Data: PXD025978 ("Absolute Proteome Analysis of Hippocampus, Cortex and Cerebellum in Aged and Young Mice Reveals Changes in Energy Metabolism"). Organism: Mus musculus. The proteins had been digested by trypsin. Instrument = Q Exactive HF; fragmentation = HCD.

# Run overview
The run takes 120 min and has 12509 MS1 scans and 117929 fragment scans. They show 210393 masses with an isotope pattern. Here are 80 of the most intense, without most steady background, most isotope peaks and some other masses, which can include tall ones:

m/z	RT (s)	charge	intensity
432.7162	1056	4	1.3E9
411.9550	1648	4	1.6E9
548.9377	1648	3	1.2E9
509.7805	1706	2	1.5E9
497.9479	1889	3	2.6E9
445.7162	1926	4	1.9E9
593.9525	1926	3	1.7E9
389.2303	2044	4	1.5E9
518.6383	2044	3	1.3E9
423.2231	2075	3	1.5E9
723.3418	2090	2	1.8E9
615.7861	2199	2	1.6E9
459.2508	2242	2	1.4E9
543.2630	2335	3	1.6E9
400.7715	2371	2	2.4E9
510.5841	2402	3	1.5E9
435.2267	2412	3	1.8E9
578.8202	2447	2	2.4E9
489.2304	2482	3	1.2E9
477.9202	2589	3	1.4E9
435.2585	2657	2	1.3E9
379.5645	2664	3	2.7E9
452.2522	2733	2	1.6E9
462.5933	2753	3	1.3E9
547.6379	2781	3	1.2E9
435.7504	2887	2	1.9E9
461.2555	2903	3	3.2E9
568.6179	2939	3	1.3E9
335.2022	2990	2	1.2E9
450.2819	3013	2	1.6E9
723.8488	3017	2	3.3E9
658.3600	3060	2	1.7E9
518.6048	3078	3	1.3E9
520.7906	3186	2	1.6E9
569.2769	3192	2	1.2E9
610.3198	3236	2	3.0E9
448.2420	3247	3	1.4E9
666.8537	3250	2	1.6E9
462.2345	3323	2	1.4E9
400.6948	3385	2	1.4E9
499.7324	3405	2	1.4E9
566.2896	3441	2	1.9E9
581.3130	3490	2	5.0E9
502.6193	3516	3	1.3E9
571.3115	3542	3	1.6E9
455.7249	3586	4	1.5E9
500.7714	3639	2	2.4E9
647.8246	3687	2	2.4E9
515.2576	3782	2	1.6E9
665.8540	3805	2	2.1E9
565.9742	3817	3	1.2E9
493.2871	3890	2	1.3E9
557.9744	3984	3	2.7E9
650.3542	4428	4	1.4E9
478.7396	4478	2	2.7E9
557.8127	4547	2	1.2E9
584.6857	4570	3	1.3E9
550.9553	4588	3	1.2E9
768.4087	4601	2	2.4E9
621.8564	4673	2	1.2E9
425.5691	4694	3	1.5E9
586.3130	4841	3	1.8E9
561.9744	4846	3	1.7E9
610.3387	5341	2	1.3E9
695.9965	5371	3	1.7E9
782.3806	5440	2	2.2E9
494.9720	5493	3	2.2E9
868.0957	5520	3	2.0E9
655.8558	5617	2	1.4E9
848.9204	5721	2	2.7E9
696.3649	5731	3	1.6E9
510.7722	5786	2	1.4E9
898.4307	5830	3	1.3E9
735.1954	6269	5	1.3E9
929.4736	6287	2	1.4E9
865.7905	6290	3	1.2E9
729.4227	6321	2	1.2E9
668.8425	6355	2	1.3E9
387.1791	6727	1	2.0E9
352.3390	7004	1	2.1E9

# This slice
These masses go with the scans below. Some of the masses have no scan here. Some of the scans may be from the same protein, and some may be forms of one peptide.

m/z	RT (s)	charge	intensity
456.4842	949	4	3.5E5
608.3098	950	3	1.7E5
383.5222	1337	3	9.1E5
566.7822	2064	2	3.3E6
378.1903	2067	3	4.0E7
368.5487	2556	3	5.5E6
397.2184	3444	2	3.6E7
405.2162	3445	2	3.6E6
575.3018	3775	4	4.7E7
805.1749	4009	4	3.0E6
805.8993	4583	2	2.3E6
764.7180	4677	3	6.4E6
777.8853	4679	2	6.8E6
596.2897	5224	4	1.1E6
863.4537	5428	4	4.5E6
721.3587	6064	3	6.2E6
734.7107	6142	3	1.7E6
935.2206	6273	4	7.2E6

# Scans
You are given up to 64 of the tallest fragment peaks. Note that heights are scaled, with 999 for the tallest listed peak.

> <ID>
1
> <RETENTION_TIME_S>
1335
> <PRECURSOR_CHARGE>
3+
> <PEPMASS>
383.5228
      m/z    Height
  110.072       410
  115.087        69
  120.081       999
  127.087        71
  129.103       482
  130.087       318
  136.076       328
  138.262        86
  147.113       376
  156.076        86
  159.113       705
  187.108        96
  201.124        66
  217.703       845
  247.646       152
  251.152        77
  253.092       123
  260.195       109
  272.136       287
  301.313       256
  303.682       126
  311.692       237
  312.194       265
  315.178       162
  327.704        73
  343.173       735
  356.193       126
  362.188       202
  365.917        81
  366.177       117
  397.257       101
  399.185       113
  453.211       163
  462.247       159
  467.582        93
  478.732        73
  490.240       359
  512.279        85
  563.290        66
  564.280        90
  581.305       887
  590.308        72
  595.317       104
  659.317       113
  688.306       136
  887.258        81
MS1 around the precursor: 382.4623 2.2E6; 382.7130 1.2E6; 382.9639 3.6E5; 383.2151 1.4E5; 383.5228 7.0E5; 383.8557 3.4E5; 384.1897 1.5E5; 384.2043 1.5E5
Proposed peptides: {"RDAFM(ox)DHLK": "99%"}
From: SRC kinase signaling inhibitor 1 (Srcin1, A0A571BDG0)
Fragment matches: 110.07 Imm-H, 120.08 Imm-F, 129.10 y1-H2O, 130.09 y1-NH3, 147.11 y1, 260.20 y2, 272.14 b2, 315.18 a3, 343.17 b3, 362.19 precursor-CH4SO+++, 366.18 internal DHL, 397.26 y3, 462.25 a4, 490.24 b4, 512.28 y4, 595.32 y5-CH4SO, 659.32 y5, 688.31 b6-CH4SO

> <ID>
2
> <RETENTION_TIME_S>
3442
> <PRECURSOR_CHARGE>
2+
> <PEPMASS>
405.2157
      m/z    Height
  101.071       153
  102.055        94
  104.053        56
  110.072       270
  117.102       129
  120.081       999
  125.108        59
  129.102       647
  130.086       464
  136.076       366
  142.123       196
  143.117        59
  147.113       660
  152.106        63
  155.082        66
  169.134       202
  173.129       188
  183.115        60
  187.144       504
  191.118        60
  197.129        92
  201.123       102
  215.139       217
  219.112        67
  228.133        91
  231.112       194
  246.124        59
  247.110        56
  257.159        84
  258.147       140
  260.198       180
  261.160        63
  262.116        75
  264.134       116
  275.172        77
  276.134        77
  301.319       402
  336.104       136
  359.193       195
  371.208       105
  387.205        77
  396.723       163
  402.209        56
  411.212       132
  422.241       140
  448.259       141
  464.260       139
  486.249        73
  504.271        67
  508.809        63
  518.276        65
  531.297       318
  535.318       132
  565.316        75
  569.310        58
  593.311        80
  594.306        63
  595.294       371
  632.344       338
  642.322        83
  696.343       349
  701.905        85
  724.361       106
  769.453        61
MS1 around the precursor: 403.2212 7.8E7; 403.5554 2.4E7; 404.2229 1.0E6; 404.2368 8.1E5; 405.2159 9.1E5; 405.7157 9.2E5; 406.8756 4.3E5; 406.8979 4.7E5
Proposed peptides: {"LTM(ox)GMLK": "70%", "LTMGM(ox)LK": "30%"}
The fragments leave the site open.
From: SRC kinase signaling inhibitor 1 (Srcin1, A0A571BDG0)
Fragment matches under the best match: 104.05 Imm-M, 129.10 y1-H2O, 130.09 y1-NH3, 147.11 y1, 187.14 a2, 197.13 b2-H2O, 215.14 b2, 260.20 y2, 336.10 internal M(ox)GM, 448.26 y4, 531.30 y5-CH4SO, 595.29 y5, 632.34 y6-CH4SO, 696.34 y6

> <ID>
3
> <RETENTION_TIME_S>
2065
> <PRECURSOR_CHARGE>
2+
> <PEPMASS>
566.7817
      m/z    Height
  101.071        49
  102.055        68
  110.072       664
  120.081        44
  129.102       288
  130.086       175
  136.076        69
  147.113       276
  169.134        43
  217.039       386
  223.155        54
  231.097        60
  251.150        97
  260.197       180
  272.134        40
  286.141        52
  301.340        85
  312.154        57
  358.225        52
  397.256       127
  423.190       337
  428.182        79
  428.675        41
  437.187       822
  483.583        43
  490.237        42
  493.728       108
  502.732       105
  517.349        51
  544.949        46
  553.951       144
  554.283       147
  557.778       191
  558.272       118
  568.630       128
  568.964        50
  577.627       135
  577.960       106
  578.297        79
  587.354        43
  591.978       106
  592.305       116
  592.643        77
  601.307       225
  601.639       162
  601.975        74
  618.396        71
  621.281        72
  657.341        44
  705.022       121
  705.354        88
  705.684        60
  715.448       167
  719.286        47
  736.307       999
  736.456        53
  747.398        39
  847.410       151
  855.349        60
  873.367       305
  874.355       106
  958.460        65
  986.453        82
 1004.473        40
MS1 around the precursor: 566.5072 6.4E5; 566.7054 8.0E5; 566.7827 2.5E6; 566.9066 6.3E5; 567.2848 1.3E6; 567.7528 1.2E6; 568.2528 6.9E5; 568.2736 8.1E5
Compared with scan 1, this peptide measures about 16.00 Da lighter. Recurring here: scan 1's b2, b4, y1, y2 and y3.
Proposed peptides: {"RDAFMDHLK": "99%"}
From: SRC kinase signaling inhibitor 1 (Srcin1, A0A571BDG0)
Fragment matches: 110.07 Imm-H, 120.08 Imm-F, 129.10 y1-H2O, 130.09 y1-NH3, 147.11 y1, 223.16 internal HL-CO, 251.15 internal HL, 260.20 y2, 272.13 b2, 397.26 y3, 428.18 b7-H2O++, 428.68 b7-NH3++, 437.19 b7++, 490.24 b4, 493.73 b8++, 557.78 precursor-H2O++, 558.27 precursor-NH3++, 621.28 b5, 719.29 b6-NH3, 736.31 b6, 855.35 b7-H2O, 873.37 b7, 958.46 a8, 986.45 b8

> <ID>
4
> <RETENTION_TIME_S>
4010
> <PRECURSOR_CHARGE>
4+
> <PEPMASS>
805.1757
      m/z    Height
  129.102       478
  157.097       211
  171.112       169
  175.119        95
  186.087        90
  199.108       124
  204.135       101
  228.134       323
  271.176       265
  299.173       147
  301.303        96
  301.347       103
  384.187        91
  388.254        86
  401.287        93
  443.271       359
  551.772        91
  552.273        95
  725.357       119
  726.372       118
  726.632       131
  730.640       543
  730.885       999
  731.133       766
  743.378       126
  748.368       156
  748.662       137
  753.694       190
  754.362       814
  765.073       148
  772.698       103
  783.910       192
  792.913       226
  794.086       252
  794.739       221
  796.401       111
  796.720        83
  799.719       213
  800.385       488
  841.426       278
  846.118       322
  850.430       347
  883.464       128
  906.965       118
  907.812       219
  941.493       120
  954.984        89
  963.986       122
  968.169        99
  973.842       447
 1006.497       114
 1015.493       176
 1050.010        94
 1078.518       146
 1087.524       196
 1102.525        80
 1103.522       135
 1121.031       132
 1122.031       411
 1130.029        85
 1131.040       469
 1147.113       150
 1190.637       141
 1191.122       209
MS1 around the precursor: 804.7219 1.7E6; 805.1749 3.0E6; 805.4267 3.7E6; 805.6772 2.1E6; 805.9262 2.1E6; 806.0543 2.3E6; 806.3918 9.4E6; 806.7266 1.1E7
Proposed peptides: {"LGGAPTGQGVSPSPSAILERRDVKPDEDLAGK": "90%"}
From: SRC kinase signaling inhibitor 1 (Srcin1, A0A571BDG0)
Fragment matches: 129.10 y1-H2O, 171.11 b2, 204.14 y2, 228.13 b3, 271.18 a4, 299.17 b4, 388.25 y4, 765.07 y21+++, 794.09 y22+++, 846.12 y24+++, 907.81 y26+++, 941.49 y27+++, 973.84 y28+++, 1147.11 y21++, 1190.64 y22++

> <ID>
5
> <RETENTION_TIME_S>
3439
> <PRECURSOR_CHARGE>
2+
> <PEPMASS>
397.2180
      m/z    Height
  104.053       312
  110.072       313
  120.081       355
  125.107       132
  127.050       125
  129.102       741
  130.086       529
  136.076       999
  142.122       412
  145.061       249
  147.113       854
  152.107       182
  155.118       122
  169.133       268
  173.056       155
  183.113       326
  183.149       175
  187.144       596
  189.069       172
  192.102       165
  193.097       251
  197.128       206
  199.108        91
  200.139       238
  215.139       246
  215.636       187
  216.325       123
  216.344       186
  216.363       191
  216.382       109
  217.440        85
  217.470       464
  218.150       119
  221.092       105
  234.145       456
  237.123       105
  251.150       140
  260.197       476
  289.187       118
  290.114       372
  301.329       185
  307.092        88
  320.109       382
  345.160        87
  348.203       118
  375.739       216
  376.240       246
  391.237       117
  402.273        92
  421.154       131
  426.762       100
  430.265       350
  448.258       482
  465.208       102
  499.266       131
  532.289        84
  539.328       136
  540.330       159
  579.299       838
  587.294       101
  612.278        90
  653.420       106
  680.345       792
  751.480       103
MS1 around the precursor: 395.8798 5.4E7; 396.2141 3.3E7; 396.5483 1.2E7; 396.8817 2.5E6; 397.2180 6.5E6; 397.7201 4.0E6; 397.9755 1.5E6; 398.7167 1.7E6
Proposed peptides: {"LTMGMLK": "99%"}
From: SRC kinase signaling inhibitor 1 (Srcin1, A0A571BDG0)
Fragment matches: 104.05 Imm-M, 129.10 y1-H2O, 130.09 y1-NH3, 147.11 y1, 187.14 a2, 197.13 b2-H2O, 215.14 b2, 260.20 y2, 290.11 internal TMG, 320.11 internal MGM, 391.24 y3, 421.15 internal TMGM, 448.26 y4, 579.30 y5, 680.35 y6

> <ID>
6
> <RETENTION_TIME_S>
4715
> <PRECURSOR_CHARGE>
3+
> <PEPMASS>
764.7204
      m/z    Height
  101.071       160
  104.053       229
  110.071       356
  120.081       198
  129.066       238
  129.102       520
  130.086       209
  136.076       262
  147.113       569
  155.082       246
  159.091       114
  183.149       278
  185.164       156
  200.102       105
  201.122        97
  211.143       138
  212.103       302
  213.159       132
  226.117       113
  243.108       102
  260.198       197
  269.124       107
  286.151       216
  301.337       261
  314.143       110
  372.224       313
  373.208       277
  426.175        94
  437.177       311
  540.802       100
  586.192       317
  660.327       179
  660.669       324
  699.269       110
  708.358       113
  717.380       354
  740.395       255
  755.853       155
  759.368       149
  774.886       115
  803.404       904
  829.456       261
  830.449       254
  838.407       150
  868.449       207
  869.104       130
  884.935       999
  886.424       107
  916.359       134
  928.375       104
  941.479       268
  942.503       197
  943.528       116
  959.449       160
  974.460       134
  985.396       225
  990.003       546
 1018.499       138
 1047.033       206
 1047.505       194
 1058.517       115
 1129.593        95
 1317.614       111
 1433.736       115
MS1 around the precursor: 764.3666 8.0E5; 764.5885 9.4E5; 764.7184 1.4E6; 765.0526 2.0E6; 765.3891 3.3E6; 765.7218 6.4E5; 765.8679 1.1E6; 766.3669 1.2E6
Proposed peptides: {"AGAGGPLYGDGYGFRLPPSSPQK": "99%"}
From: SRC kinase signaling inhibitor 1 (Srcin1, A0A571BDG0)
Fragment matches: 101.07 a2, 120.08 Imm-F, 129.07 b2, 129.10 y1-H2O, 130.09 y1-NH3, 136.08 Imm-Y, 147.11 y1, 155.08 internal GP, 183.15 internal PL-CO, 200.10 b3, 211.14 internal PL, 212.10 internal GGP, 226.12 internal PQ, 243.11 internal GAGG, 286.15 a5, 314.14 b5, 372.22 y3, 717.38 y13++, 740.40 y7, 774.89 y14++, 803.40 y15++, 884.94 y16++, 941.48 y17++, 990.00 y18++, 1047.03 y20++, 1433.74 y13

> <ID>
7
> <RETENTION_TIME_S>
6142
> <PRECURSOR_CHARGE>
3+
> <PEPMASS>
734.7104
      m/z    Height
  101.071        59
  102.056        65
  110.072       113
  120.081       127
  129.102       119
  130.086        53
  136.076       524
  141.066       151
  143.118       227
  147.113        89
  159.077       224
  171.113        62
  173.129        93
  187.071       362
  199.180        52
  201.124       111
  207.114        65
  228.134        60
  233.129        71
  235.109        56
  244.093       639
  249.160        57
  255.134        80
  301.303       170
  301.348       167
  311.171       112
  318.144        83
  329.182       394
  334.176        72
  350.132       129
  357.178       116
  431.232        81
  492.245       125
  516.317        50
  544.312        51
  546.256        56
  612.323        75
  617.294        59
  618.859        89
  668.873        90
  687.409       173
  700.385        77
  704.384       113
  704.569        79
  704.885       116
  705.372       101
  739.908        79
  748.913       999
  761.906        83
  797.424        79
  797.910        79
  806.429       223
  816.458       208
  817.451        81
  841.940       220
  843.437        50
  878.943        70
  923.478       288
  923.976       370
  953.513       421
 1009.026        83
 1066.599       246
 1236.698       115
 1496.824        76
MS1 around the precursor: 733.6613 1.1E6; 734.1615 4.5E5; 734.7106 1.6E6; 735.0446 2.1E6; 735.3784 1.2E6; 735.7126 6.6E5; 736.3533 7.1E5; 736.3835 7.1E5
Proposed peptides: {"GEGLYADPYGLLHEGRLSLAA": "99%"}
From: SRC kinase signaling inhibitor 1 (Srcin1, A0A571BDG0)
Fragment matches: 102.06 Imm-E, 110.07 Imm-H, 136.08 Imm-Y, 143.12 internal GL-CO, 159.08 a2, 171.11 internal GL, 173.13 internal LS-CO, 187.07 b2, 201.12 internal LS, 207.11 internal YA-CO, 235.11 internal YA, 244.09 b3, 318.14 internal PYG, 329.18 a4, 334.18 internal GLY, 350.13 internal YAD, 357.18 b4, 544.31 internal PYGLL, 618.86 y12++, 687.41 y7, 700.39 y13++, 739.91 y14-H2O++, 748.91 y14++, 797.42 y15-H2O++, 797.91 y15-NH3++, 806.43 y15++, 816.46 y8, 841.94 y16++, 923.48 y17++, 923.98 y17++ isotope, 953.51 y9, 1066.60 y10, 1236.70 y12, 1496.82 y14

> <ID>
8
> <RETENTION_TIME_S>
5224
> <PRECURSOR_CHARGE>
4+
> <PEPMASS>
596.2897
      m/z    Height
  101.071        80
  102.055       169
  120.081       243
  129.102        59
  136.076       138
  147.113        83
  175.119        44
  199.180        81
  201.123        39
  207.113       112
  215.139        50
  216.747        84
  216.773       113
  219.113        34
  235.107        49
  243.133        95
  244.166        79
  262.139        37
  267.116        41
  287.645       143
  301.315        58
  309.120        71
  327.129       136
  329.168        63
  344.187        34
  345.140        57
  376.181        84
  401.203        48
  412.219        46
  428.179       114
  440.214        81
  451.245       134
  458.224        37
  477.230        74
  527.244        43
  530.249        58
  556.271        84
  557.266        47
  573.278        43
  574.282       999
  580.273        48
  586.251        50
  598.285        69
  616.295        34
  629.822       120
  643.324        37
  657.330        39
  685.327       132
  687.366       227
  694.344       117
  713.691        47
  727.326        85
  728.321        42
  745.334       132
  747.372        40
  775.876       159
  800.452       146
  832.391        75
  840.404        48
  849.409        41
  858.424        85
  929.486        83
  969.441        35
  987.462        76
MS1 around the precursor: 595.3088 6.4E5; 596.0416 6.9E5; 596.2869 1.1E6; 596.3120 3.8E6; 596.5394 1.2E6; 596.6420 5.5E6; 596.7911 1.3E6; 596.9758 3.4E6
Proposed peptides: {"DEARNVFYELEDVRDIQDR": "90%"}
From: SRC kinase signaling inhibitor 1 (Srcin1, A0A571BDG0)
Fragment matches: 101.07 Imm-Q, 102.06 Imm-E, 120.08 Imm-F, 136.08 Imm-Y, 175.12 y1, 451.25 y7++, 573.28 y9++, 586.25 b5, 629.82 y10++, 657.33 a6, 685.33 b6, 694.34 y11++, 775.88 y12++, 832.39 b7, 840.40 y13-H2O++, 849.41 y13++
Likely also present: ESQISAEIELLPTNDK, charge 3, m/z 596.31; its peaks: 147.11 y1, 262.14 y2, 345.14 b3, 376.18 y3, 458.22 b4, 477.23 y4, 574.28 y5, 616.30 b6, 687.37 y6, 745.33 b7, 800.45 y7, 858.42 b8, 929.49 y8, 987.46 b9

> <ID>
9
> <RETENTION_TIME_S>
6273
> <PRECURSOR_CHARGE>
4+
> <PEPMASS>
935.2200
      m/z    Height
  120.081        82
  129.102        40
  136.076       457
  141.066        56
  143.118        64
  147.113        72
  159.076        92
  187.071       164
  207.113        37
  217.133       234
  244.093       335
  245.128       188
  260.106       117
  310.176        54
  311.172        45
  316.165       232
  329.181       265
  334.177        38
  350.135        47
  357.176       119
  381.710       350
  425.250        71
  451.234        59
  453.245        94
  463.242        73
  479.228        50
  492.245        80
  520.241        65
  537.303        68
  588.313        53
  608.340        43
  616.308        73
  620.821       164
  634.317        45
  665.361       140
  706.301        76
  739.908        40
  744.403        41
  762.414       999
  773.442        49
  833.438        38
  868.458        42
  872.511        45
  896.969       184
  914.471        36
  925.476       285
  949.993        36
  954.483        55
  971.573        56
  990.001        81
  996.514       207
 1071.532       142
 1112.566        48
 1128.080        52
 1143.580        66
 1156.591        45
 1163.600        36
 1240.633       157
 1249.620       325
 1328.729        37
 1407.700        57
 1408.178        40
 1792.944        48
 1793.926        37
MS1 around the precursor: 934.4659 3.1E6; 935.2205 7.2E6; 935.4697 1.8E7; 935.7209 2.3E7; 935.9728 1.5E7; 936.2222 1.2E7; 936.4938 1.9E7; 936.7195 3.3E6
Against scan 7, this peptide measures about 1535.74 Da heavier. The peaks in common include that scan's b2, b3 and b4.
Proposed peptides: {"GEGLYADPYGLLHEGRLSLAAAAGDPFAYPGAGGLYK": "99%"}
From: SRC kinase signaling inhibitor 1 (Srcin1, A0A571BDG0)
Fragment matches: 120.08 Imm-F, 129.10 y1-H2O, 136.08 Imm-Y, 147.11 y1, 159.08 a2, 187.07 b2, 217.13 internal PF-CO, 244.09 b3, 245.13 internal PF, 310.18 y2, 316.17 internal PFA, 329.18 a4, 334.18 internal GLY, 350.14 internal YAD, 357.18 b4, 381.71 y8++, 453.25 internal PGAGGL, 463.24 y9++, 479.23 internal PFAY, 492.25 a5, 520.24 b5, 537.30 y5, 608.34 y6, 620.82 y12++, 665.36 y7, 706.30 b7, 762.41 y8, 925.48 y9, 996.51 y10, 1128.08 b22++, 1143.58 y11, 1163.60 b23++, 1240.63 y12, 1249.62 b12

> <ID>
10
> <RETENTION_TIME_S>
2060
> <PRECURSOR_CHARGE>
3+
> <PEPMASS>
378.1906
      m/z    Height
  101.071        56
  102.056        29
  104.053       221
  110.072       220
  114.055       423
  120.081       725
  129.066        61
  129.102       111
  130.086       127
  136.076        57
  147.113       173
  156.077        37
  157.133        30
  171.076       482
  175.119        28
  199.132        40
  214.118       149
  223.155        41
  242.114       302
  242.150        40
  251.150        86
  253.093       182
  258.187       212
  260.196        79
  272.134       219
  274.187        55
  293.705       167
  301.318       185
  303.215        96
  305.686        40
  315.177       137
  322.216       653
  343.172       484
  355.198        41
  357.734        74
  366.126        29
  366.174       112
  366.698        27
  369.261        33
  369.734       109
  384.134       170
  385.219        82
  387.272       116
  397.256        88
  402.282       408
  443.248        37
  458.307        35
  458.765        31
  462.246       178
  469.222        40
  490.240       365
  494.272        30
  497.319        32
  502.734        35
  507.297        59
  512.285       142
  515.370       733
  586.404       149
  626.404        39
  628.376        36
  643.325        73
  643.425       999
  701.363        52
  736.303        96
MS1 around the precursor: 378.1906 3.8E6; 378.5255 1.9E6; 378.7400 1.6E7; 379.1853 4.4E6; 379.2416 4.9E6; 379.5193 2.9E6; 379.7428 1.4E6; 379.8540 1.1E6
Same neutral mass as scan 3, at another charge and at about the same time. Shared peaks include that scan's b2, b4, b6, y1, y2 and y3.
Proposed peptides: {"RDAFMDHLK": "99%"}
From: SRC kinase signaling inhibitor 1 (Srcin1, A0A571BDG0)
Fragment matches: 104.05 Imm-M, 110.07 Imm-H, 120.08 Imm-F, 129.10 y1-H2O, 130.09 y1-NH3, 147.11 y1, 199.13 y3++, 260.20 y2, 272.13 b2, 315.18 a3, 343.17 b3, 366.17 internal DHL, 384.13 internal MDH, 397.26 y3, 462.25 a4, 490.24 b4, 494.27 y4-H2O, 512.29 y4, 643.33 y5, 736.30 b6

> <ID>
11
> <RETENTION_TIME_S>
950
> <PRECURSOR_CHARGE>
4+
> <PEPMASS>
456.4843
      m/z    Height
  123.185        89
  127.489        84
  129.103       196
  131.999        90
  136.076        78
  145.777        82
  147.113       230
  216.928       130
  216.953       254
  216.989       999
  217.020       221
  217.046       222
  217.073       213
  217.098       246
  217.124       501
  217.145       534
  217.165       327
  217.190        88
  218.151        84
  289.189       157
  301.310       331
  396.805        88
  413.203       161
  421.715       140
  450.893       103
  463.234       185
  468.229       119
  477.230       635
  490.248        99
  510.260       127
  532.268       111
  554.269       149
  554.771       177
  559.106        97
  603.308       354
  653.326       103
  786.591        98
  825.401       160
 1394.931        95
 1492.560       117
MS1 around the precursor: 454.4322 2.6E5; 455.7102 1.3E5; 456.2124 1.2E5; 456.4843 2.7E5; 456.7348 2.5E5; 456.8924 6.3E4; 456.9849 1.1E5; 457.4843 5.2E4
Proposed peptides: {"SSRHTQGAQPGLADQAAK": "99%"}
From: SRC kinase signaling inhibitor 1 (Srcin1, A0A571BDG0)
Fragment matches: 129.10 y1-H2O, 147.11 y1, 218.15 y2, 289.19 y3, 413.20 b8++, 468.23 b4, 477.23 b9++, 532.27 y5, 554.27 b11++, 554.77 b11++ isotope, 603.31 y6, 825.40 b8

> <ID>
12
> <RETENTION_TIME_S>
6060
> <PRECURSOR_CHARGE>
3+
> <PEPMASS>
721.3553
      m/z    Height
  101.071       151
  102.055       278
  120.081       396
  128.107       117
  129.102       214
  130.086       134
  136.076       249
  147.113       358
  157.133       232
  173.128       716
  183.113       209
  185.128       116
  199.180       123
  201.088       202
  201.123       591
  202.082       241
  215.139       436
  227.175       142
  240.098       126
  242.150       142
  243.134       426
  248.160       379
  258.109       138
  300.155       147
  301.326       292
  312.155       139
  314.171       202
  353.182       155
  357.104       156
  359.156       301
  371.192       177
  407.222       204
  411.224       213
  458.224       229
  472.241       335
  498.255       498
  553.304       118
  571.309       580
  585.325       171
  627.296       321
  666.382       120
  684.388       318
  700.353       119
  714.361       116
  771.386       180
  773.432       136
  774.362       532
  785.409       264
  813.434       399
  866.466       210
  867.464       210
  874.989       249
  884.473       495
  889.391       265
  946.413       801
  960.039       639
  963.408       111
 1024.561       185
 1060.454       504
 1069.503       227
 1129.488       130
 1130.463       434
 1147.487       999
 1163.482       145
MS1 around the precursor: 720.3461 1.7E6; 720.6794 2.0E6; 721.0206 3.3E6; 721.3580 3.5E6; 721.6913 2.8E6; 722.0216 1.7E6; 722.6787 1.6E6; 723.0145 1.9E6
Proposed peptides: {"SLSTYSAAALQSDLEDSLYK": "60%"}
From: SRC kinase signaling inhibitor 1 (Srcin1, A0A571BDG0), if the peptide is right
Fragment matches: 101.07 Imm-Q, 102.06 Imm-E, 129.10 y1-H2O, 130.09 y1-NH3, 136.08 Imm-Y, 147.11 y1, 173.13 a2, 183.11 b2-H2O, 201.12 b2, 371.19 b4-H2O, 1069.50 y9

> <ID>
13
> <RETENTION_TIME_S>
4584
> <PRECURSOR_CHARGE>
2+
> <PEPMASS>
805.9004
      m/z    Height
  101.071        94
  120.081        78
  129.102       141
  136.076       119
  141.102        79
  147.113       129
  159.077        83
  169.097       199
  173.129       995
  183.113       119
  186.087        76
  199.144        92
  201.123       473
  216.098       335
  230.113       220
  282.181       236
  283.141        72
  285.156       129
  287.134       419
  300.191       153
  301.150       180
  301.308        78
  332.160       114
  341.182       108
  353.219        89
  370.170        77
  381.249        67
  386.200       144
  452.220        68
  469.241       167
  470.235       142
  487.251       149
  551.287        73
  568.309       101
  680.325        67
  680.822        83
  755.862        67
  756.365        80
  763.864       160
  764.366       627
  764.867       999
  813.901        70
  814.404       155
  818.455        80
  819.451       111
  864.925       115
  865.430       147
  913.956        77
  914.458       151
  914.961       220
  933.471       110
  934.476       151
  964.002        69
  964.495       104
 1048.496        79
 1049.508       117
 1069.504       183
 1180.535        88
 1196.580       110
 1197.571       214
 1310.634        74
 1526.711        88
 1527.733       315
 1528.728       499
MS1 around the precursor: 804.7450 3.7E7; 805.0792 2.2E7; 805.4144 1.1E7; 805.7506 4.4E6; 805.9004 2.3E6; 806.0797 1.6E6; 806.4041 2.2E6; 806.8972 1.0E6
Proposed peptides: {"SAAALQSDLEDSLYK": "90%"}
From: SRC kinase signaling inhibitor 1 (Srcin1, A0A571BDG0)
Fragment matches: 101.07 Imm-Q, 129.10 y1-H2O, 136.08 Imm-Y, 147.11 y1, 159.08 b2, 230.11 b3, 283.14 b4-H2O, 301.15 b4, 1069.50 y9, 1180.54 y10-NH3, 1197.57 y10, 1310.63 y11

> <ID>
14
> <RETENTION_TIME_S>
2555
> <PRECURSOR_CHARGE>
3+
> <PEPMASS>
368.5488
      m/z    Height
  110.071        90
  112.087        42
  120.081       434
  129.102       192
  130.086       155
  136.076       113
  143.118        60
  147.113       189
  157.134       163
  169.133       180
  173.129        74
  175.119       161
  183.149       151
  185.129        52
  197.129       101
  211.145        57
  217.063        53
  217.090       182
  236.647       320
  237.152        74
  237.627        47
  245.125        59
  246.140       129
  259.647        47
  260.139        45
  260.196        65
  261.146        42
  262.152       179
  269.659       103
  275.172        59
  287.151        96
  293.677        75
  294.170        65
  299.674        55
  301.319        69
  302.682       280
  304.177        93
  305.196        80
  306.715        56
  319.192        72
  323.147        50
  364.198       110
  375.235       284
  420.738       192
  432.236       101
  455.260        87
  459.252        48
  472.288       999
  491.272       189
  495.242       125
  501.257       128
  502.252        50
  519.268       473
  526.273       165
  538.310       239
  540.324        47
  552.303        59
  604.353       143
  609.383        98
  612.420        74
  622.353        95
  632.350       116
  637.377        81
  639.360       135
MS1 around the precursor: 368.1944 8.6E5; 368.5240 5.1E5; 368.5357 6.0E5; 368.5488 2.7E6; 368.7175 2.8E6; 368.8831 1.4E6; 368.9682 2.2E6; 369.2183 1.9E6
Proposed peptides: {"FRQSLPLSR": "99%"}
From: SRC kinase signaling inhibitor 1 (Srcin1, A0A571BDG0)
Fragment matches: 112.09 Imm-R-NH3, 120.08 Imm-F, 175.12 y1, 183.15 internal LP-CO, 211.15 internal LP, 236.65 y4++, 245.13 y2-NH3, 260.14 b4++, 262.15 y2, 287.15 b2-NH3, 304.18 b2, 375.24 y3, 432.24 b3, 455.26 y4-NH3, 472.29 y4, 491.27 a4, 501.26 b4-H2O, 519.27 b4, 604.35 a5, 632.35 b5

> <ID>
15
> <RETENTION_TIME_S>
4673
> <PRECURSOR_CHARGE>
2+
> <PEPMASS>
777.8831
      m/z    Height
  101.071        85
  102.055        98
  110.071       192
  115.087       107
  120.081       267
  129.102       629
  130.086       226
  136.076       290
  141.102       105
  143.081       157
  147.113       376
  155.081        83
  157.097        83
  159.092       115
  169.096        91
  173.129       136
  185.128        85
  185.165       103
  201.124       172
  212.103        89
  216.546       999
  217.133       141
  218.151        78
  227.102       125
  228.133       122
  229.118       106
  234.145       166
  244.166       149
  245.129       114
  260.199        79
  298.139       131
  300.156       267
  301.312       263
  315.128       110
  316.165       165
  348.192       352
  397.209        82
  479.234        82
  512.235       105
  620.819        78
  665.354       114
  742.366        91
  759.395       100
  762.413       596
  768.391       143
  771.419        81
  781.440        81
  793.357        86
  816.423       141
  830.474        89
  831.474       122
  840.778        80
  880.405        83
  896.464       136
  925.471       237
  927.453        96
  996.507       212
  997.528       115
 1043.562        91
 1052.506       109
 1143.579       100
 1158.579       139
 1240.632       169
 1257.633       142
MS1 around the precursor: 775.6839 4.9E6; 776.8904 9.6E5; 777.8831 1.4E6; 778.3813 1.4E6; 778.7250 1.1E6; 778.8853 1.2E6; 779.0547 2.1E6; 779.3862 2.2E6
Compared with scan 9, this peptide measures about 2183.10 Da lighter. The peaks in common include scan 9's y1, y7, y8, y9, y10, y11, y12 and y12++.
Proposed peptides: {"AAGDPFAYPGAGGLYK": "99%"}
From: SRC kinase signaling inhibitor 1 (Srcin1, A0A571BDG0)
Fragment matches: 115.09 a2, 120.08 Imm-F, 129.10 y1-H2O, 130.09 y1-NH3, 136.08 Imm-Y, 143.08 b2, 147.11 y1, 228.13 internal GGL, 315.13 b4, 316.17 internal PFA, 620.82 y12++, 665.35 y7, 742.37 y15++, 762.41 y8, 793.36 b8, 925.47 y9, 996.51 y10, 1143.58 y11, 1240.63 y12

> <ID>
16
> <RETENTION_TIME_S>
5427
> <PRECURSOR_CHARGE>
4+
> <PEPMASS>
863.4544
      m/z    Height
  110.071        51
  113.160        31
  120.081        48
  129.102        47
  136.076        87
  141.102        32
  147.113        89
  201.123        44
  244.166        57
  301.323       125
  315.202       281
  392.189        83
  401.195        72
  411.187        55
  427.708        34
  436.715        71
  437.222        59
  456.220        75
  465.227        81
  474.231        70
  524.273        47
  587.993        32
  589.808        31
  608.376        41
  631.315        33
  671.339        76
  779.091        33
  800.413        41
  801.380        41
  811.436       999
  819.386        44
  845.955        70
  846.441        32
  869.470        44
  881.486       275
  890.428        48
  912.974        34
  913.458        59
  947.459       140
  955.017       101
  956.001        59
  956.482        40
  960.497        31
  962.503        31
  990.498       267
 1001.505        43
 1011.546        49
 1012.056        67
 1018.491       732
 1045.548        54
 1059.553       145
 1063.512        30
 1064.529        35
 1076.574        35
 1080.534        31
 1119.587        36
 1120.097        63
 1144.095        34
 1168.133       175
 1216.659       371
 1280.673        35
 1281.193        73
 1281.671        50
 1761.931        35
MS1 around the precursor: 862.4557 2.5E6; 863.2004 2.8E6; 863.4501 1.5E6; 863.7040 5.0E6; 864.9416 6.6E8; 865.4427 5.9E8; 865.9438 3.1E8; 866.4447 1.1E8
Proposed peptides: {"ARSTGSASTAGAPPSELFPGPGERSLVGFGPPVPAK selected as M+1": "90%"}
From: SRC kinase signaling inhibitor 1 (Srcin1, A0A571BDG0)
Fragment matches: 120.08 Imm-F, 129.10 y1-H2O, 147.11 y1, 201.12 y2-NH3, 315.20 y3, 401.20 b9-H2O++, 411.19 internal PPSE, 436.72 b10-H2O++, 456.22 b5-NH3, 465.23 b11-H2O++, 474.23 b11++, 524.27 internal PPSEL, 587.99 y18+++, 608.38 y6, 631.32 b7, 671.34 internal PPSELF, 779.09 y23+++, 801.38 b9-H2O, 811.44 y24+++, 819.39 b9, 881.49 y18++, 890.43 b10, 947.46 b11, 955.02 y19++, 990.50 a12, 1011.55 y20++, 1012.06 y20++ isotope, 1018.49 b12, 1063.51 b23++, 1119.59 y22++, 1120.10 y22++ isotope, 1168.13 y23++, 1216.66 y24++, 1280.67 y26++

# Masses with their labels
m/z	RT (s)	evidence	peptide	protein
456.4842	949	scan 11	SSRHTQGAQPGLADQAAK	Srcin1
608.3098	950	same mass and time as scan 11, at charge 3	SSRHTQGAQPGLADQAAK	Srcin1
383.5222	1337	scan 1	RDAFM(ox)DHLK	Srcin1
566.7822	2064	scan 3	RDAFMDHLK	Srcin1
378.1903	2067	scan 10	RDAFMDHLK	Srcin1
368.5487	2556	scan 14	FRQSLPLSR	Srcin1
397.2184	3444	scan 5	LTMGMLK	Srcin1
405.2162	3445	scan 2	LTM(ox)GMLK (site uncertain)	Srcin1
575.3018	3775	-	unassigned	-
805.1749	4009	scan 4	LGGAPTGQGVSPSPSAILERRDVKPDEDLAGK	Srcin1
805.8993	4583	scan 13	SAAALQSDLEDSLYK	Srcin1
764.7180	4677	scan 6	AGAGGPLYGDGYGFRLPPSSPQK	Srcin1
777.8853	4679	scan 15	AAGDPFAYPGAGGLYK	Srcin1
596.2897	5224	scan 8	DEARNVFYELEDVRDIQDR	Srcin1
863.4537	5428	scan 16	ARSTGSASTAGAPPSELFPGPGERSLVGFGPPVPAK selected as M+1	Srcin1
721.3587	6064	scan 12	SLSTYSAAALQSDLEDSLYK (uncertain)	Srcin1, if the peptide is right
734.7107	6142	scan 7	GEGLYADPYGLLHEGRLSLAA	Srcin1
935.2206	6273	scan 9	GEGLYADPYGLLHEGRLSLAAAAGDPFAYPGAGGLYK	Srcin1

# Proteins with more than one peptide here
- Scans 1, 2, 3, 4, 5, 6, 7, 8, 9, 10, 11, 13, 14, 15 and 16: 12 peptides of SRC kinase signaling inhibitor 1 (Srcin1, A0A571BDG0). These scans cover residues 80-88, 119-136, 163-171, 219-225, 235-253, 353-384, 393-429, 440-477 and 527-562 of its 1225 residues. Scan 12 may belong here too.